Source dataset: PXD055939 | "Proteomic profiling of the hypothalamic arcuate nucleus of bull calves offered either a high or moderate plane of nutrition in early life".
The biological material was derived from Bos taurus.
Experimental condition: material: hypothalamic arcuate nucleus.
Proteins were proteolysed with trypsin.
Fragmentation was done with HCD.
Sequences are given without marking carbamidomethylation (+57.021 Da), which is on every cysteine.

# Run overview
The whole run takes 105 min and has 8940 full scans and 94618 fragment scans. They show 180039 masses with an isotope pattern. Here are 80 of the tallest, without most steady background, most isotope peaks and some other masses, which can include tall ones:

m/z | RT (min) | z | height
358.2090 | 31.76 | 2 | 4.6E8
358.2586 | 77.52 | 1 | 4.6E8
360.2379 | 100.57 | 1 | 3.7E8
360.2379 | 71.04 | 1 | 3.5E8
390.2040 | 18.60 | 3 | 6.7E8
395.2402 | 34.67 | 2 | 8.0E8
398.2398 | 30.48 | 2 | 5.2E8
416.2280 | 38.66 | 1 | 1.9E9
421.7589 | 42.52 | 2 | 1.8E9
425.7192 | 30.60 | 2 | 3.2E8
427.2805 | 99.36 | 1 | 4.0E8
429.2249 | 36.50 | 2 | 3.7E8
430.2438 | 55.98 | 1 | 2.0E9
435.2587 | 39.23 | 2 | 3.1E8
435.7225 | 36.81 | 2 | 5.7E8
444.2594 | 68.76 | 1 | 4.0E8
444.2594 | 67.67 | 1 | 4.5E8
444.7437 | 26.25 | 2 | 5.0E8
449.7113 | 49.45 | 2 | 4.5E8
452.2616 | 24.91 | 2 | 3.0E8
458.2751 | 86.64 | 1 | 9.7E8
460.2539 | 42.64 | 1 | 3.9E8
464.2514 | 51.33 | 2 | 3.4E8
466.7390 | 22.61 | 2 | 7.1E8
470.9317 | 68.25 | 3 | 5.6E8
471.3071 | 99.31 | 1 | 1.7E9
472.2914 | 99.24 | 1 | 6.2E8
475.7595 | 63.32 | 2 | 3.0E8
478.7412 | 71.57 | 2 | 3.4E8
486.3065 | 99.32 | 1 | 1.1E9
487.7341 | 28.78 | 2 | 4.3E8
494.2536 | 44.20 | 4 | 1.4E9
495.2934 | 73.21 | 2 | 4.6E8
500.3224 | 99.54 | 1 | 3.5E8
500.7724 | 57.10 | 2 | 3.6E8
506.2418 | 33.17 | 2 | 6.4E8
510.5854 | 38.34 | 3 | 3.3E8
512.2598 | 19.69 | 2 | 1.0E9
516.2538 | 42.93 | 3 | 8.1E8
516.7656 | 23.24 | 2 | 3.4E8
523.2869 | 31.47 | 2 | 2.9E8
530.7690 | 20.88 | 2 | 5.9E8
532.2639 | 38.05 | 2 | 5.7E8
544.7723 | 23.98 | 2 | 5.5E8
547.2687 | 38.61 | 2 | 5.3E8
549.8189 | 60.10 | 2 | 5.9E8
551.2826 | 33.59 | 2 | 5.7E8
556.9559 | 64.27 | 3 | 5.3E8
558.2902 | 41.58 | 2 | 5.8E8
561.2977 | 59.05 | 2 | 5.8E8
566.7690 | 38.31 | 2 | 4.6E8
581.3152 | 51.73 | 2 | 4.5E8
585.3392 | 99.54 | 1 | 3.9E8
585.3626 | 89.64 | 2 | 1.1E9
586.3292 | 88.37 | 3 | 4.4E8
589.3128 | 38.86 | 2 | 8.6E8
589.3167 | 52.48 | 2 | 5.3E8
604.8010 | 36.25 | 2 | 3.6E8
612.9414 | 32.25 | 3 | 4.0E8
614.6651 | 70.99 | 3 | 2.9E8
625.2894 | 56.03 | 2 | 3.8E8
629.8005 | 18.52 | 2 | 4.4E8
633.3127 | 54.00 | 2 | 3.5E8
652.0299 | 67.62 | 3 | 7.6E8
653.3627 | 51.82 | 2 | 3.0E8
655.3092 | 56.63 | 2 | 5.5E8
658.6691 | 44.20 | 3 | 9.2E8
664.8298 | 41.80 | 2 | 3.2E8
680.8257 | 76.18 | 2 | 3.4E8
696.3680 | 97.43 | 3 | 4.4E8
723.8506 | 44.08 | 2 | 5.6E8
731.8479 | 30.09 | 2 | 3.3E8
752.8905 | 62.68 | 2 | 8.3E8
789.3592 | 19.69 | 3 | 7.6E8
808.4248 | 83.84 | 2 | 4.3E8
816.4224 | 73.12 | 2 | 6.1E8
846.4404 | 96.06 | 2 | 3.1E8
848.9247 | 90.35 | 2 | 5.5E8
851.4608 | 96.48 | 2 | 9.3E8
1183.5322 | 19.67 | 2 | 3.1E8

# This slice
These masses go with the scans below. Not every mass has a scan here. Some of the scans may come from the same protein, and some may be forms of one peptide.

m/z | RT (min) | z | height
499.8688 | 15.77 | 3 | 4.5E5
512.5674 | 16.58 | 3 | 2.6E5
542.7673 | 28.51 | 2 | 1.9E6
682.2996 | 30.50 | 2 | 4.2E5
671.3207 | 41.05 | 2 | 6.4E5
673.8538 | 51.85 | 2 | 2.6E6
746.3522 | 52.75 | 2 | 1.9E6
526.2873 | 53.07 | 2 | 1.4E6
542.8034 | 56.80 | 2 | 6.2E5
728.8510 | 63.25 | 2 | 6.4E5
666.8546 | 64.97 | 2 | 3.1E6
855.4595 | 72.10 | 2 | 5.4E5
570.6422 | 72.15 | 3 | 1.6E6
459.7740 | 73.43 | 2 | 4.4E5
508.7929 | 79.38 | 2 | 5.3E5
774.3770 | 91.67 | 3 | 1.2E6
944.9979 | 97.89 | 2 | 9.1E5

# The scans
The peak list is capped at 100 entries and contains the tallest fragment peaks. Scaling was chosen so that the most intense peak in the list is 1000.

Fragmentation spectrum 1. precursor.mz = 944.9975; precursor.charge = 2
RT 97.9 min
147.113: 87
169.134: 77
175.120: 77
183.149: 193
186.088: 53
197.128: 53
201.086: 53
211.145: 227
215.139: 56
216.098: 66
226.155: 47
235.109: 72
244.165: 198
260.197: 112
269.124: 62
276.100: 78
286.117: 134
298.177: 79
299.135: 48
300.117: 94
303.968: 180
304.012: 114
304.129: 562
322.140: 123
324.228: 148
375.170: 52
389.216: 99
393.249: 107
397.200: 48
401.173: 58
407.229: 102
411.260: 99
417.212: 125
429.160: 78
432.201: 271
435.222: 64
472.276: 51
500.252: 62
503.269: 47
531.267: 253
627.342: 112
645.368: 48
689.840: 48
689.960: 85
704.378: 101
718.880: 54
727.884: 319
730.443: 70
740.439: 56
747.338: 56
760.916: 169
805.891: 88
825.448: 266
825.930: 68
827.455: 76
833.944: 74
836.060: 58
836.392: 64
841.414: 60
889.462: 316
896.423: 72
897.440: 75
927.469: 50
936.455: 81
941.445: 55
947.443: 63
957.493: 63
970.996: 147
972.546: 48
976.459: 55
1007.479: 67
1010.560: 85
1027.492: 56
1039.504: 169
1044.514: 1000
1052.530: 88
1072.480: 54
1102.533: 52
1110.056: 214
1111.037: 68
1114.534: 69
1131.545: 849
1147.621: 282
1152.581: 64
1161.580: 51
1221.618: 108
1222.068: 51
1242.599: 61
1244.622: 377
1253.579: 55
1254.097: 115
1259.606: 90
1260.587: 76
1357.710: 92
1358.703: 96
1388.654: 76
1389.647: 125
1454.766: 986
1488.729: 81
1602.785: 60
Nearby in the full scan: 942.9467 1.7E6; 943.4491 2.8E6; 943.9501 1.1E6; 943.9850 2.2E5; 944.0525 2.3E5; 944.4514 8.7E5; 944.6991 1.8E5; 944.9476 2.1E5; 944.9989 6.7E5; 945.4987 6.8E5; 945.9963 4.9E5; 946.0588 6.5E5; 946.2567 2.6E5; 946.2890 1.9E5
Sequence: FSSLPLLSPSLTDVPCR (confident, 99%)
Fragment annotation: y9 = 1044.514, y13 = 1454.766, y10 = 1131.545, b3-H2O = 304.129, y11 = 1244.622, y13^2 = 727.884, y3 = 432.201, y4 = 531.267, int LP = 211.145, int LP-CO = 183.149, int LPL = 324.228, b4-H2O = 417.212, b3 = 322.140, b6-H2O = 627.342, a4 = 407.229, int SLPL = 411.260, b13 = 1358.703, y12 = 1357.710, int SLP = 298.177, y1 = 175.120, int VP-CO = 169.134, b8-H2O = 827.455, b2 = 235.109, y10-NH3 = 1114.534, b4 = 435.222, y8 = 947.443, b7-H2O = 740.439, y9-NH3 = 1027.492, int LT = 215.139, y6 = 747.338, y13-H2O^2 = 718.880, int VP = 197.128, b6 = 645.368
Likely co-fragmented peptide: RIEVEQALAHPYLEQYYDPSDEPVAEAPFKFDM(ox)ELDDLPK, 5+, precursor 945.66. Ions: y1 = 147.113, y2 = 244.165, y4 = 472.276, y8 = 976.459, b9 = 1010.560, b10 = 1147.621

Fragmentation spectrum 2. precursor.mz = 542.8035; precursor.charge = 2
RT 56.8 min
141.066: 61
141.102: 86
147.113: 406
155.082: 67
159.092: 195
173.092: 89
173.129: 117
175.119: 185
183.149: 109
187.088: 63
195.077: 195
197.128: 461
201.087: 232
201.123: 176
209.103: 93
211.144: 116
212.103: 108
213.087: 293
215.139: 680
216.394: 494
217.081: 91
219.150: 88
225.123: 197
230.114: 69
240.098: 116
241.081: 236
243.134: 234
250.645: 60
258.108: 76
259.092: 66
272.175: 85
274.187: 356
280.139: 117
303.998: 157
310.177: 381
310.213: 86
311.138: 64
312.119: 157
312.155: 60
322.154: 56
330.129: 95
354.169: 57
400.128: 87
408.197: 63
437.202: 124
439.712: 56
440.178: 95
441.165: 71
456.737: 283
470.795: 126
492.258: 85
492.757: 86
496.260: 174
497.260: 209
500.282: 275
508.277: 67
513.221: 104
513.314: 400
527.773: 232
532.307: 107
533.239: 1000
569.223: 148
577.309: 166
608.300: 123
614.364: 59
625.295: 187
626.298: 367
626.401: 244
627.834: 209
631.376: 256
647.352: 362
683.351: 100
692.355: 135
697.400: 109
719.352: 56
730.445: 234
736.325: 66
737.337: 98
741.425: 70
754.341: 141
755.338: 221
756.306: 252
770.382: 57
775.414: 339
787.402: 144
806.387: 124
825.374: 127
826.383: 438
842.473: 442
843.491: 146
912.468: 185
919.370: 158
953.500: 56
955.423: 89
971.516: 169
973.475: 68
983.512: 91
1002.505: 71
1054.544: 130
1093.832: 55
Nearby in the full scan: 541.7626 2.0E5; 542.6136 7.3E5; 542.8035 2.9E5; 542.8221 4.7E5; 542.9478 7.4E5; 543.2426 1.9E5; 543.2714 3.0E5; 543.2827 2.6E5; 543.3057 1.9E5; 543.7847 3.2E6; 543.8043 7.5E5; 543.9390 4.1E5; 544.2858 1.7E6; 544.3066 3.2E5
Sequence: IETDLPQIR (confident, 99%)
Fragment annotation: a2 = 215.139, y7 = 842.473, y4 = 513.314, y5 = 626.401, b2 = 243.134, b2-H2O = 225.123, y1 = 175.119, y8 = 971.516, y6 = 741.425, y8-H2O = 953.500
Likely co-fragmented peptide: ELETVAAHQFPEVR, 3+, precursor 542.61. Ions: y2 = 274.187, y4 = 500.282, y5 = 647.352, y6 = 775.414, y7 = 912.468, y8 = 983.512, y9 = 1054.544

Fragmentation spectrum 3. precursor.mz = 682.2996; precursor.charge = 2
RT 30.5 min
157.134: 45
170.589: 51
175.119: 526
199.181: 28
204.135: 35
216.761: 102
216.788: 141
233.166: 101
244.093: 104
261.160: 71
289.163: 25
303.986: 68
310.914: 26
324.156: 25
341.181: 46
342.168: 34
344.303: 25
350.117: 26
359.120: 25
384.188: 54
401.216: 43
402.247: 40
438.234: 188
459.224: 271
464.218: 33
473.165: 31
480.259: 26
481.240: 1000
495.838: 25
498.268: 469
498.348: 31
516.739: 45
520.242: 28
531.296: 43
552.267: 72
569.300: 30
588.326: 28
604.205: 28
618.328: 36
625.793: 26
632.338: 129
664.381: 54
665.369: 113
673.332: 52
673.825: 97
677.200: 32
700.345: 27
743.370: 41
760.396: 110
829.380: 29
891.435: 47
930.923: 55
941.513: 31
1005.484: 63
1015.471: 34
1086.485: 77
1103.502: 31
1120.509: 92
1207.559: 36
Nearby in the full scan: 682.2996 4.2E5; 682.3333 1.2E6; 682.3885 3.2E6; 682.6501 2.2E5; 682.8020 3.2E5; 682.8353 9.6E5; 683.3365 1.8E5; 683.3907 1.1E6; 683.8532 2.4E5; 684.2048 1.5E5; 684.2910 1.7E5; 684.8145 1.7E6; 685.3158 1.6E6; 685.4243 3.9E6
Sequence: DQDNMQTELNR (confident, 99%)
Fragment annotation: y1 = 175.119, y5 = 632.338, y6 = 760.396, b2 = 244.093, y9 = 1120.509, y8 = 1005.484, y7 = 891.435, y4 = 531.296, y6-NH3 = 743.370, y3 = 402.247, b4 = 473.165, b5 = 604.205, b3 = 359.120, y2 = 289.163

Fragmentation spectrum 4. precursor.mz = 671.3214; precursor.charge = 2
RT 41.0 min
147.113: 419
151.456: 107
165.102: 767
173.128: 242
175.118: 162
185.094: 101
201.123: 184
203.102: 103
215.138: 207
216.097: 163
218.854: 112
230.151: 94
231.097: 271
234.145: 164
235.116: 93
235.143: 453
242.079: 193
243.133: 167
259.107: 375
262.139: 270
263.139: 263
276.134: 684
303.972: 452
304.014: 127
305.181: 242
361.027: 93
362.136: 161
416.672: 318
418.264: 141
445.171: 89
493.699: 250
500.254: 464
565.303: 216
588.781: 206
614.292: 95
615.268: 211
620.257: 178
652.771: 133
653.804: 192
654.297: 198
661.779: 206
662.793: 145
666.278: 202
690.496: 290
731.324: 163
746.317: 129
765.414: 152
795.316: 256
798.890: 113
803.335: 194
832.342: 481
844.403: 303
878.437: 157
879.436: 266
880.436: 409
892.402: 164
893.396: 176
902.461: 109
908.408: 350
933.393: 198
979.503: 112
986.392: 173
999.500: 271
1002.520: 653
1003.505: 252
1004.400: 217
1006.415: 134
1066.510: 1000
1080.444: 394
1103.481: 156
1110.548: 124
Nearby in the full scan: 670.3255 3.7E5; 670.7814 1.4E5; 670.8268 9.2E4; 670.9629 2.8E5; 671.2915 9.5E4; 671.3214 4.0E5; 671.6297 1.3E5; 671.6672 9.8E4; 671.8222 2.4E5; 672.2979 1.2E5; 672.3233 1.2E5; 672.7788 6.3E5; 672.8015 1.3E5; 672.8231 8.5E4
Sequence: FQGEDTVM(ox)IASK (confident, 99%)
Fragment annotation: y10 = 1066.510, b2 = 276.134, y1 = 147.113, y8 = 880.436, b2-NH3 = 259.107, y3 = 305.181, y5 = 565.303, y11-H2O^2 = 588.781, y2 = 234.145, y7 = 765.414, y4 = 418.264, b4-NH3 = 445.171

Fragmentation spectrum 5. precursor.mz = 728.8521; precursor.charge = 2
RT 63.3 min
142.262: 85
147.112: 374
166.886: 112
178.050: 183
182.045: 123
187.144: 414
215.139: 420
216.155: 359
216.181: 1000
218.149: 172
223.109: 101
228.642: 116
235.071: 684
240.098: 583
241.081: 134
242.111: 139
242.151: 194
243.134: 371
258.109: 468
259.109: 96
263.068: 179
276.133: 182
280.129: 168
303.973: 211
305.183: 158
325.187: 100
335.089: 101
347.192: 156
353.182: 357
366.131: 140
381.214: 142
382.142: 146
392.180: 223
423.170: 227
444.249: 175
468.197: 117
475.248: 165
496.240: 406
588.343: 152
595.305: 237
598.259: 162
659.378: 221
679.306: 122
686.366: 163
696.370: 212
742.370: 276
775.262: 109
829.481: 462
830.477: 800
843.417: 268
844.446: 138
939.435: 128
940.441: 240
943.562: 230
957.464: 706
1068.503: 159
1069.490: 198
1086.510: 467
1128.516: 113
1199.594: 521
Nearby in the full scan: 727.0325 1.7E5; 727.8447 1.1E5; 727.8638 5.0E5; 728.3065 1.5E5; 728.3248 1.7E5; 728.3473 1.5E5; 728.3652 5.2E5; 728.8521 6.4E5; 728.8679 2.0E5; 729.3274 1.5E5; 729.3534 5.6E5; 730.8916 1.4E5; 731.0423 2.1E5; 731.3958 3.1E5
Sequence: EQLENTFVDYAK (confident, 99%)
Fragment annotation: y8 = 957.464, b2-H2O = 240.098, y10 = 1199.594, b2 = 258.109, y9 = 1086.510, y4 = 496.240, y1 = 147.112, b3-H2O = 353.182, y6 = 742.370, y7 = 843.417, y8-NH3 = 940.441, y5 = 595.305, y9-NH3 = 1069.490, y2 = 218.149, y9-H2O = 1068.503, y3 = 381.214, b2-NH3 = 241.081
Likely co-fragmented peptide: YSDM(ox)IVAAIQAEK, 2+, precursor 727.86. Ions: y3 = 347.192, b3 = 366.131, y4 = 475.248, y8 = 829.481

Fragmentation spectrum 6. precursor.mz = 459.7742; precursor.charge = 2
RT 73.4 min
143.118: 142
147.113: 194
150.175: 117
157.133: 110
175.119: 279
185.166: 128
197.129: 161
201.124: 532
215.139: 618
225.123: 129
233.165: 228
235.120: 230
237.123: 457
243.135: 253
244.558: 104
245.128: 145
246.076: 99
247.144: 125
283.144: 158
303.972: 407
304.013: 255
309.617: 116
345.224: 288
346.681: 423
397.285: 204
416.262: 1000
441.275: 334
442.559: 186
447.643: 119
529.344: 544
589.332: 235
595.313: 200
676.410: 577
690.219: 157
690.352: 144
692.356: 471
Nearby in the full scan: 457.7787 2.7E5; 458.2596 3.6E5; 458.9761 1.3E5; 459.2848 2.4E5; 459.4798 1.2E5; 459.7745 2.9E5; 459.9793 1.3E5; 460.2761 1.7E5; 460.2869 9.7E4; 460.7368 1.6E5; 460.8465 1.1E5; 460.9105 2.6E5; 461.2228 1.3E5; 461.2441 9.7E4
Sequence: ELFLAAVR (tentative, 50%); or ELFIQLR (doubtful, 35%)
More than one peptide fits the precursor and some of the fragments.
Fragment annotation for the leading candidate: y4 = 416.262, a2 = 215.139, y6 = 676.410, y5 = 529.344, y3 = 345.224, y1 = 175.119, b2 = 243.135, b2-H2O = 225.123

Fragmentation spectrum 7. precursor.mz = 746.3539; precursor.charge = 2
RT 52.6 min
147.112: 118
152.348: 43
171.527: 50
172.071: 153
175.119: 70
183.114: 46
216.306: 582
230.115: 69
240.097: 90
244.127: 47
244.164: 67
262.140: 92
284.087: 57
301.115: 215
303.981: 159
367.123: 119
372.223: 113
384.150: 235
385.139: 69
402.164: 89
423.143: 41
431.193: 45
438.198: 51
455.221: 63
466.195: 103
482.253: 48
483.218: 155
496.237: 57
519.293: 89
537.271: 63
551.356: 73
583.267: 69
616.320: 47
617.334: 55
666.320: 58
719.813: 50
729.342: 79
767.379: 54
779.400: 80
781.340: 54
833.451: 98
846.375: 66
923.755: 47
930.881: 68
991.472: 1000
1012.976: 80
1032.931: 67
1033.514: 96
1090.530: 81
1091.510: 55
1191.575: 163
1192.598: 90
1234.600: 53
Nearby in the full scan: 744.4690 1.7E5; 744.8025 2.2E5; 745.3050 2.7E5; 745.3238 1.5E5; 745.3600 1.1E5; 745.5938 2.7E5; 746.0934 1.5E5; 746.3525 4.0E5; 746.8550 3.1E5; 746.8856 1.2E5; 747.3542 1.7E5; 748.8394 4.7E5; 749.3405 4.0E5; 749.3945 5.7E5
Sequence: NGETVPIDEQFDK (confident, 99%)
Fragment annotation: y8 = 991.472, b4-H2O = 384.150, b3 = 301.115, y10 = 1191.575, b5-H2O = 483.218, b2 = 172.071, y1 = 147.112, y2 = 262.140, b4 = 402.164, y9 = 1090.530, b4-NH3 = 385.139, y4 = 537.271, y5 = 666.320, y8^2 = 496.237, b3-NH3 = 284.087, y6 = 781.340, y2-H2O = 244.127

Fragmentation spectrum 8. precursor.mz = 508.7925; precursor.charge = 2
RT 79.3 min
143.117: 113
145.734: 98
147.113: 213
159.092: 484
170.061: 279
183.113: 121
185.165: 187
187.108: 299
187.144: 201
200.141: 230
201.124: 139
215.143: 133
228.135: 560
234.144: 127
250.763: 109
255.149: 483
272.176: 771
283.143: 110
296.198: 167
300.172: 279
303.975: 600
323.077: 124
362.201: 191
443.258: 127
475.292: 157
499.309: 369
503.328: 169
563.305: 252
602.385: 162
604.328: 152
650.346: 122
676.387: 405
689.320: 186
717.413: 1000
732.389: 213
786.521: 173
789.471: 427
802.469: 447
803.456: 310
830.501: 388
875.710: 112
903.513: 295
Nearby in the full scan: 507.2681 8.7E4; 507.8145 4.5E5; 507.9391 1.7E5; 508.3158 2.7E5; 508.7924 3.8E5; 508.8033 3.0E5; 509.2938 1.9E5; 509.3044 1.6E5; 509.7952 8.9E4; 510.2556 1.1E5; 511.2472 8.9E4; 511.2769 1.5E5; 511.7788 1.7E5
Sequence: WLLELSQK (confident, 99%)
Fragment annotation: y6 = 717.413, a2 = 272.176, imm(W) = 159.092, y7 = 830.501, b2 = 300.172, y1 = 147.113, y3 = 362.201, y4 = 475.292, y5 = 604.328
Likely co-fragmented peptide: LNILDTLSK, 2+, precursor 508.80. Ions: b2 = 228.135, y2 = 234.144, y5 = 563.305, y6 = 676.387, y7 = 789.471, y8 = 903.513

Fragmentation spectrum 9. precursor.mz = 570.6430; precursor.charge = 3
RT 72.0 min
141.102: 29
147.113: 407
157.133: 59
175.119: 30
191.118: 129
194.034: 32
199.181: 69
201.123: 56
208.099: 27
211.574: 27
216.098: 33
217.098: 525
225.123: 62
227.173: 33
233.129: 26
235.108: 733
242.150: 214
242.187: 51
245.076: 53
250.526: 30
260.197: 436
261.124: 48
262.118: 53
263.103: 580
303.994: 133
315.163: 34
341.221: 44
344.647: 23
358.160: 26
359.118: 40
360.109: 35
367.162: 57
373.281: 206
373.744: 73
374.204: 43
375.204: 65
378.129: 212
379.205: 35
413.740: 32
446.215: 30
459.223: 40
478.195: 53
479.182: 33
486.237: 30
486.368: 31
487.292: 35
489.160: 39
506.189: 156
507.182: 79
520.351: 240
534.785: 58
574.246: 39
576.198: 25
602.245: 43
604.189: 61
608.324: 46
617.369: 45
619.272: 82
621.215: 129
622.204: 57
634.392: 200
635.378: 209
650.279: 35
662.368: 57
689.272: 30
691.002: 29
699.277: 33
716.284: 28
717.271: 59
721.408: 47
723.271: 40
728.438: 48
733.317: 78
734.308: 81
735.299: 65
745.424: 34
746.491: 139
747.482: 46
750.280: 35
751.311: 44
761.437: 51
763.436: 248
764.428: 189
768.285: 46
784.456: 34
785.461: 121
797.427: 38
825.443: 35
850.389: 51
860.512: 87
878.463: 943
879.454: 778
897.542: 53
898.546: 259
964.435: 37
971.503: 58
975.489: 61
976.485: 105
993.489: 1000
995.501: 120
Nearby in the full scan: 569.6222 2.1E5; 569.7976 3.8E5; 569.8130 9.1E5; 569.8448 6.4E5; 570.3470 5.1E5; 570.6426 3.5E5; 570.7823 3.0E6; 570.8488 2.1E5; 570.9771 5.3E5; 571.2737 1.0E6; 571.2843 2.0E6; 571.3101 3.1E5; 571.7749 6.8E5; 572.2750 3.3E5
Sequence: KYDNETVNPYLIIK (confident, 99%)
Fragment annotation: y2 = 260.197, y1 = 147.113, y3 = 373.281, y6 = 746.491, y7 = 860.512, b6-NH3 = 734.308, b6-H2O = 733.317, y6^2 = 373.744, b6-H2O^2 = 367.162, b7 = 850.389, y2-H2O = 242.187, b4^2 = 261.124, b6 = 751.311, b8 = 964.435, b5 = 650.279, a3 = 379.205, y4 = 486.368
Likely co-fragmented peptide: FDDENFILK, 2+, precursor 570.78. Ions: b2 = 263.103, b3 = 378.129, y4 = 520.351, b5 = 621.215, y5 = 634.392, y6 = 763.436, b6 = 768.285, y7 = 878.463, y8 = 993.489

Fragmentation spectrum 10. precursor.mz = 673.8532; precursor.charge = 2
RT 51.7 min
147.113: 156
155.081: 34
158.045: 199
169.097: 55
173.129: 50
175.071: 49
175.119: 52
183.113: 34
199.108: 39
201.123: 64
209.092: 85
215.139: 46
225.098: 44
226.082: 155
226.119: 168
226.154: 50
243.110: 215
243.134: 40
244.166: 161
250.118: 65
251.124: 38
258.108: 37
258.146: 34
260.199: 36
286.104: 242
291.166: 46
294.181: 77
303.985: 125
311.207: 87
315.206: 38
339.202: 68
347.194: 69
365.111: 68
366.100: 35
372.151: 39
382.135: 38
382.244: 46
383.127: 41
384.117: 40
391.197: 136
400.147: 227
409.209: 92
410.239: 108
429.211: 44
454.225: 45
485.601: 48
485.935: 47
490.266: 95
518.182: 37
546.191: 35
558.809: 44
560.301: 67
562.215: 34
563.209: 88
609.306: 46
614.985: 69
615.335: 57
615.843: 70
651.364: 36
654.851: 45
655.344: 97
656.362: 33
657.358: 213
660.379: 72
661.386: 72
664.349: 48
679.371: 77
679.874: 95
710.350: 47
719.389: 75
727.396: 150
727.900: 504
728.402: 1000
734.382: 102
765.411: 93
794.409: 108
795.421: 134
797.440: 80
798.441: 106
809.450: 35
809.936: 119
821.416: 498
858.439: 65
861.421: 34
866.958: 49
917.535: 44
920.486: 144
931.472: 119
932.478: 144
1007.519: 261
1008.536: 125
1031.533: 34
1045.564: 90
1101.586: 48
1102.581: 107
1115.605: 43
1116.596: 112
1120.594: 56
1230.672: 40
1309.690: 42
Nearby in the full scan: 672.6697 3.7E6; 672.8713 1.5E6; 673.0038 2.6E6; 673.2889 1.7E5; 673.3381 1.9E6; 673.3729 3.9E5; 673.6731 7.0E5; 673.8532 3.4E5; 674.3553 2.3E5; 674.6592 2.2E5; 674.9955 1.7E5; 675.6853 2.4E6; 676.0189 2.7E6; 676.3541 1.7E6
Sequence: EPISVSSQQMLK (confident, 99%)
Fragment annotation: y7 = 821.416, y9 = 1007.519, y1 = 147.113, y8 = 920.486, y10-H2O = 1102.581, y6 = 734.382, b4-H2O = 409.209, b2-H2O = 209.092, y10 = 1120.594, a2 = 199.108, y2 = 260.199

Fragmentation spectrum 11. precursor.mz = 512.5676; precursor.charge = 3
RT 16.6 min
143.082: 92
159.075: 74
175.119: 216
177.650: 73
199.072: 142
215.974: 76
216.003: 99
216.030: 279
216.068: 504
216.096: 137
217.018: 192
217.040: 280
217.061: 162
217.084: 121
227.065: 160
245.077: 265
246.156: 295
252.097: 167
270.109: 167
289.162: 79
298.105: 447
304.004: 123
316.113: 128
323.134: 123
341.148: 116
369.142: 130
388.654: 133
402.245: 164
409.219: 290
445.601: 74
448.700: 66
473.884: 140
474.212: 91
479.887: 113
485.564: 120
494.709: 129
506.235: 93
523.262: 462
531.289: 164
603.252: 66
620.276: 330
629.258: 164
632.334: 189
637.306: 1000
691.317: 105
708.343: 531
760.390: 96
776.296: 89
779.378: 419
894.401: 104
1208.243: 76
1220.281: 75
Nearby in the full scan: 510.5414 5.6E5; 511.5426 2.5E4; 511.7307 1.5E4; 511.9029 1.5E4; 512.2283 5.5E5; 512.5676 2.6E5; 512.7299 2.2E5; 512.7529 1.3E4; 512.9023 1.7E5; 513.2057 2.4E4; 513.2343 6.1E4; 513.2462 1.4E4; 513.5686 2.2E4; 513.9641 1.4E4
Relative to scan 3, this peptide measures about 172.10 Da heavier. Recurring here: scan 3's y1, y2, y3, y4, y5 and y6. Shifted by that mass: that scan's b5 to 776.296 (b6 here).
Sequence: RDQDNM(ox)QTELNR (fairly confident, 90%)
Fragment annotation: y1 = 175.119, y5 = 632.334, b5 = 629.258, y3 = 402.245, y4 = 531.289, b6^2 = 388.654, y6 = 760.390, b6 = 776.296, y2 = 289.162
Likely co-fragmented peptide: EDAANNYAR, 2+, precursor 512.23. Ions: b2 = 245.077, y2 = 246.156, b3 = 316.113, y3 = 409.219, y4 = 523.262, y5 = 637.306, y6 = 708.343, y7 = 779.378, y8 = 894.401

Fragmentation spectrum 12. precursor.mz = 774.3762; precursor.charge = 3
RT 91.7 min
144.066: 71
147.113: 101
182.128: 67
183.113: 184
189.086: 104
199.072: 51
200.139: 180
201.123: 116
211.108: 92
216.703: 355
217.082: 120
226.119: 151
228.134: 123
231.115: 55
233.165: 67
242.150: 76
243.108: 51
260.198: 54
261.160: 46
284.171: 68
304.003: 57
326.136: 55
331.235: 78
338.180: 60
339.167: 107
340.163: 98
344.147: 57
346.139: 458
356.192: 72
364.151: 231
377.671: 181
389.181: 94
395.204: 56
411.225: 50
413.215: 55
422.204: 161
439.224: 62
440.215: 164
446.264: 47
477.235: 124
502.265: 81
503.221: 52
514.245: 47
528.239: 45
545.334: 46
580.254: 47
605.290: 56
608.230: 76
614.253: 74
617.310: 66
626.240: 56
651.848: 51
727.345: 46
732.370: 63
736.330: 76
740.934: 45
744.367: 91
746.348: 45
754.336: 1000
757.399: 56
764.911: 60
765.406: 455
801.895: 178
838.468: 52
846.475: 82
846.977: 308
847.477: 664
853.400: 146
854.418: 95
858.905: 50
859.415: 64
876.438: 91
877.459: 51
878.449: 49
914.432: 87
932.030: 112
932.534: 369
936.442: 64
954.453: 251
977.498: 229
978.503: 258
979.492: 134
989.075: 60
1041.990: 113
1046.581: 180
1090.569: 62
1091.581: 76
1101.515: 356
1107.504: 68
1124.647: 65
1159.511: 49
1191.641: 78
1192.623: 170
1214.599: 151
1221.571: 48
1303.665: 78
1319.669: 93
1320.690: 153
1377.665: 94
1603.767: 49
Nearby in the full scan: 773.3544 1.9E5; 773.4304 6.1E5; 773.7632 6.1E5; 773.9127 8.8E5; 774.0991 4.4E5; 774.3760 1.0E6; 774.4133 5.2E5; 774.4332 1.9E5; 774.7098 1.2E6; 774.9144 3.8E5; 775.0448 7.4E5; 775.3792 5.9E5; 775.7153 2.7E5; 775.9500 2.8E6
Sequence: DTFLQNPQYIFTVPEDEHK (confident, 99%)
Fragment annotation: y6 = 754.336, b3-H2O = 346.139, y9 = 1101.515, y8 = 954.453, b3 = 364.151, y6^2 = 377.671, y13^2 = 801.895, y10 = 1214.599, y7 = 853.400, y16^2 = 979.492, b4 = 477.235, b2 = 217.082, a2 = 189.086, y1 = 147.113, int QNP = 340.163, int PQY = 389.181, y11 = 1377.665, y12-H2O^2 = 744.367, y15-NH3^2 = 914.432, int PQYI = 502.265, y6-H2O = 736.330, int PEDEH = 608.230, int LQN = 356.192, y2 = 284.171, b9 = 1107.504, y8-H2O = 936.442, y3-H2O = 395.204, b5 = 605.290, y3 = 413.215, int NPQY = 503.221, b2-H2O = 199.072, y14^2 = 858.905, y4 = 528.239

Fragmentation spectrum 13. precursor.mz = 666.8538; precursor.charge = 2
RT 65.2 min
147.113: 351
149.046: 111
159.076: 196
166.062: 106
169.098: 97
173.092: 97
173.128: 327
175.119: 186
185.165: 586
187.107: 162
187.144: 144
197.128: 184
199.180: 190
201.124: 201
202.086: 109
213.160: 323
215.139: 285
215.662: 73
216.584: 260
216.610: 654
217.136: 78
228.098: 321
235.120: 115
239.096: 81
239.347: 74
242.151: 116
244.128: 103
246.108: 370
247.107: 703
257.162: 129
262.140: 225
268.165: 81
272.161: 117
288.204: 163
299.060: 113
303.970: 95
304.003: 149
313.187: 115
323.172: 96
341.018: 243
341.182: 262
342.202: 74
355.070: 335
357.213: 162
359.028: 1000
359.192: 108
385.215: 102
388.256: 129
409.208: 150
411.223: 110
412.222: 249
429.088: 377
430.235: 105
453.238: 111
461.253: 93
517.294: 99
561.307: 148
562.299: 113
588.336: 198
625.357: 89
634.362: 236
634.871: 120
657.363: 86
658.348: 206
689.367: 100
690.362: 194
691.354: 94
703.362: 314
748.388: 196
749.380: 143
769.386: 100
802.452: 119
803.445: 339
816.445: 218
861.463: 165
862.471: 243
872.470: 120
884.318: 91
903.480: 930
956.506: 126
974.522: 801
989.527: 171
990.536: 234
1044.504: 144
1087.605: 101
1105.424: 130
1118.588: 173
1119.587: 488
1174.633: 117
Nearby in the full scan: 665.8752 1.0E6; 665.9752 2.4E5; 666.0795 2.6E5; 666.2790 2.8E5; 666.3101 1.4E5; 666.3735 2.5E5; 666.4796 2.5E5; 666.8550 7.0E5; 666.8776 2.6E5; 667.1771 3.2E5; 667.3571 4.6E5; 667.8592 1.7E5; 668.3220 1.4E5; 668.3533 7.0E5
Sequence: SASLASIDAELQK (confident, 99%)
Fragment annotation: y8 = 903.480, y9 = 974.522, b3 = 246.108, y1 = 147.113, b3-H2O = 228.098, y6 = 703.362, b4-H2O = 341.182, b5-H2O = 412.222, y7 = 816.445, y5 = 588.336, b2 = 159.076, y2-H2O = 257.162, y3 = 388.256, y9-H2O = 956.506, int ASL = 272.161, y11 = 1174.633, b4 = 359.192, b5 = 430.235, y10 = 1087.605, y4 = 517.294

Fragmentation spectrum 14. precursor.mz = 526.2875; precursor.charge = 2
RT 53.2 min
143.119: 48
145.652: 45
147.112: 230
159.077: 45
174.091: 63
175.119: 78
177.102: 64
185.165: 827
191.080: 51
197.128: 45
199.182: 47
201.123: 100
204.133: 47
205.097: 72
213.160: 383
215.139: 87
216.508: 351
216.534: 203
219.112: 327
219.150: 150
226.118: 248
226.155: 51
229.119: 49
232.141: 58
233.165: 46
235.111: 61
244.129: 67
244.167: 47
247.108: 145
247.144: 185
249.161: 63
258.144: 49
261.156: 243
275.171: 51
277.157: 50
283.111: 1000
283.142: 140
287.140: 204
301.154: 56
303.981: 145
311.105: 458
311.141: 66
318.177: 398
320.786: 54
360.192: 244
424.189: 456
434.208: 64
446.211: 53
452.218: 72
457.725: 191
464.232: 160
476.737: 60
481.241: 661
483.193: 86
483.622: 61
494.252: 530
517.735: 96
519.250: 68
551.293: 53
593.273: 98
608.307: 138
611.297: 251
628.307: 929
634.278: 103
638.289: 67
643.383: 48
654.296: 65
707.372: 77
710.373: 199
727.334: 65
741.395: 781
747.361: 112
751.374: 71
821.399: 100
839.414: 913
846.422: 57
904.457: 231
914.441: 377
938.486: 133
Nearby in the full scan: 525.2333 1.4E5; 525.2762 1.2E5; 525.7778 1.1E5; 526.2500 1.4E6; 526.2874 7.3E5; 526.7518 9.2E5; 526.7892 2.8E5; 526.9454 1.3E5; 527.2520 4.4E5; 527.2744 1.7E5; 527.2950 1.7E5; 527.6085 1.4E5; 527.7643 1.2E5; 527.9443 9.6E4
Sequence: LVEVFSTEK (confident, 99%)
Fragment annotation: y7 = 839.414, a2 = 185.165, b2 = 213.160, y5 = 611.297, y1 = 147.112, y6 = 710.373, y4 = 464.232, y8 = 938.486, y7-H2O = 821.399, y2-H2O = 258.144
Likely co-fragmented peptide: M(ox)YLFYGNK, 2+, precursor 526.25. Ions: y2 = 261.156, b2 = 311.105, y3 = 318.177, b3 = 424.189, y4 = 481.241, y5 = 628.307, y6 = 741.395, y7 = 904.457

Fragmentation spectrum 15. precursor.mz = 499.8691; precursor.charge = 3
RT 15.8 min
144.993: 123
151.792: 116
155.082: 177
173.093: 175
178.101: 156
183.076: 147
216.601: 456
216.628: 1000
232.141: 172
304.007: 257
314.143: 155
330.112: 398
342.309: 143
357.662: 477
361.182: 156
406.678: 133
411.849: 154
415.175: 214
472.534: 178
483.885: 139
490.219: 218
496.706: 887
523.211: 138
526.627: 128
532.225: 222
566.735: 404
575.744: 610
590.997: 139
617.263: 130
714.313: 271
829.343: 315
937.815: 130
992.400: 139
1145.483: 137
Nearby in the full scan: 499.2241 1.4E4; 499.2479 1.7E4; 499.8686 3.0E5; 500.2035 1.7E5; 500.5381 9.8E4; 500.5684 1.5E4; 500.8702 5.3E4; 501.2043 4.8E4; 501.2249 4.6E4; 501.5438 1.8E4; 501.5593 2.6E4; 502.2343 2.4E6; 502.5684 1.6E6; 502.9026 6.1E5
Sequence: EAM(ox)SAYDSHEEGR (confident, 99%)
Fragment annotation: y8^2 = 496.706, y10^2 = 575.744, y6^2 = 357.662, y10-H2O^2 = 566.735, b3-H2O = 330.112, y7 = 829.343, y6 = 714.313, y9^2 = 532.225, y4 = 490.219, y7^2 = 415.175, a2 = 173.093, y2 = 232.141, y3 = 361.182, y5^2 = 314.143, b2-H2O = 183.076, y8 = 992.400, y9-H2O^2 = 523.211

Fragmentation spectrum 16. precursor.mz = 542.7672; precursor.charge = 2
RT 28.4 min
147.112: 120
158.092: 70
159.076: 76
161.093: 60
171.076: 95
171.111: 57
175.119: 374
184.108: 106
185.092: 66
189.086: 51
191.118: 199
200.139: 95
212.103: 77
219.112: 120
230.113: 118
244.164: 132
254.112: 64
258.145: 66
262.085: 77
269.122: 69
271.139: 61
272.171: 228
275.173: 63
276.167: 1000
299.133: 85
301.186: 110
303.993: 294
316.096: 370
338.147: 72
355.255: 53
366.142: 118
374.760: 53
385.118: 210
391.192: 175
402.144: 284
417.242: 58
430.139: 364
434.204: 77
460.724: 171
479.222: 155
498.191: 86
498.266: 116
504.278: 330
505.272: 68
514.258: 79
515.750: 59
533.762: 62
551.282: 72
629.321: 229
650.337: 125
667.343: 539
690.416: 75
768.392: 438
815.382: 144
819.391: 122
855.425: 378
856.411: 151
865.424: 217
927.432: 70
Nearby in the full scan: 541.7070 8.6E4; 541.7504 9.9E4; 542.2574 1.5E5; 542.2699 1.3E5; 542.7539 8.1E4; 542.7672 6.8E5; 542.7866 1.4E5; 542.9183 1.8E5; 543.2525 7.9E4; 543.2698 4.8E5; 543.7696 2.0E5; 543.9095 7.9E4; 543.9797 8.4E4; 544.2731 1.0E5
Sequence: AGTSTYIDTR (confident, 99%)
Fragment annotation: y2 = 276.167, y5 = 667.343, y6 = 768.392, y7 = 855.425, y1 = 175.119, y4 = 504.278, y3 = 391.192, b3 = 230.113, b4-H2O = 299.133, b3-H2O = 212.103, y1-NH3 = 158.092, precursor-H2O^2 = 533.762

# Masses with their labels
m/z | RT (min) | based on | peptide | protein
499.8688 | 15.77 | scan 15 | EAM(ox)SAYDSHEEGR | AGL
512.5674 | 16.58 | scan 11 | RDQDNM(ox)QTELNR | KIF5B
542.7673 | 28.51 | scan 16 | AGTSTYIDTR | CAPN6
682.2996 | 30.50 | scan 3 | DQDNMQTELNR | KIF5B
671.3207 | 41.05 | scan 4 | FQGEDTVM(ox)IASK | KIF5B
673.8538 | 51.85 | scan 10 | EPISVSSQQMLK | CA2
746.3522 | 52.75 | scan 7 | NGETVPIDEQFDK | KIF5B
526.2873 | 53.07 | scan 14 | LVEVFSTEK | CAPN6
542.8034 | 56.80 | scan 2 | IETDLPQIR | PDS5A
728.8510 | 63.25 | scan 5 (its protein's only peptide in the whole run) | EQLENTFVDYAK | CALHM5 (rests on one peptide)
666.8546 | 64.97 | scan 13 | SASLASIDAELQK | KIF5B
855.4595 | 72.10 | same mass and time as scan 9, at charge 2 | KYDNETVNPYLIIK | CAPN6
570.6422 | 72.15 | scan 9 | KYDNETVNPYLIIK | CAPN6
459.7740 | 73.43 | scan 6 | ELFLAAVR (uncertain) | PEX5, if the peptide is right
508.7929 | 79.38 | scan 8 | WLLELSQK | AGL
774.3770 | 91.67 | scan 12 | DTFLQNPQYIFTVPEDEHK | CAPN6
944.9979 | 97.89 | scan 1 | FSSLPLLSPSLTDVPCR | AGL

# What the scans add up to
- Scans 1, 8 and 15: 3 peptides of Glycogen debranching enzyme (AGL, A0AAA9SJD1). These scans cover residues 579-591, 1053-1069 and 1296-1303 of its 1579 residues.
- Scans 3, 4, 7, 11 and 13: 5 peptides of Kinesin-like protein (KIF5B, A0A3Q1MXL6). These scans cover residues 33-44, 397-409, 492-503 and 554-566 of its 990 residues.
- Scans 9, 12, 14 and 16: 4 peptides of Calpain-6 (CAPN6, E1BJ18). These scans cover residues 268-276, 379-397, 445-454 and 531-544 of its 641 residues.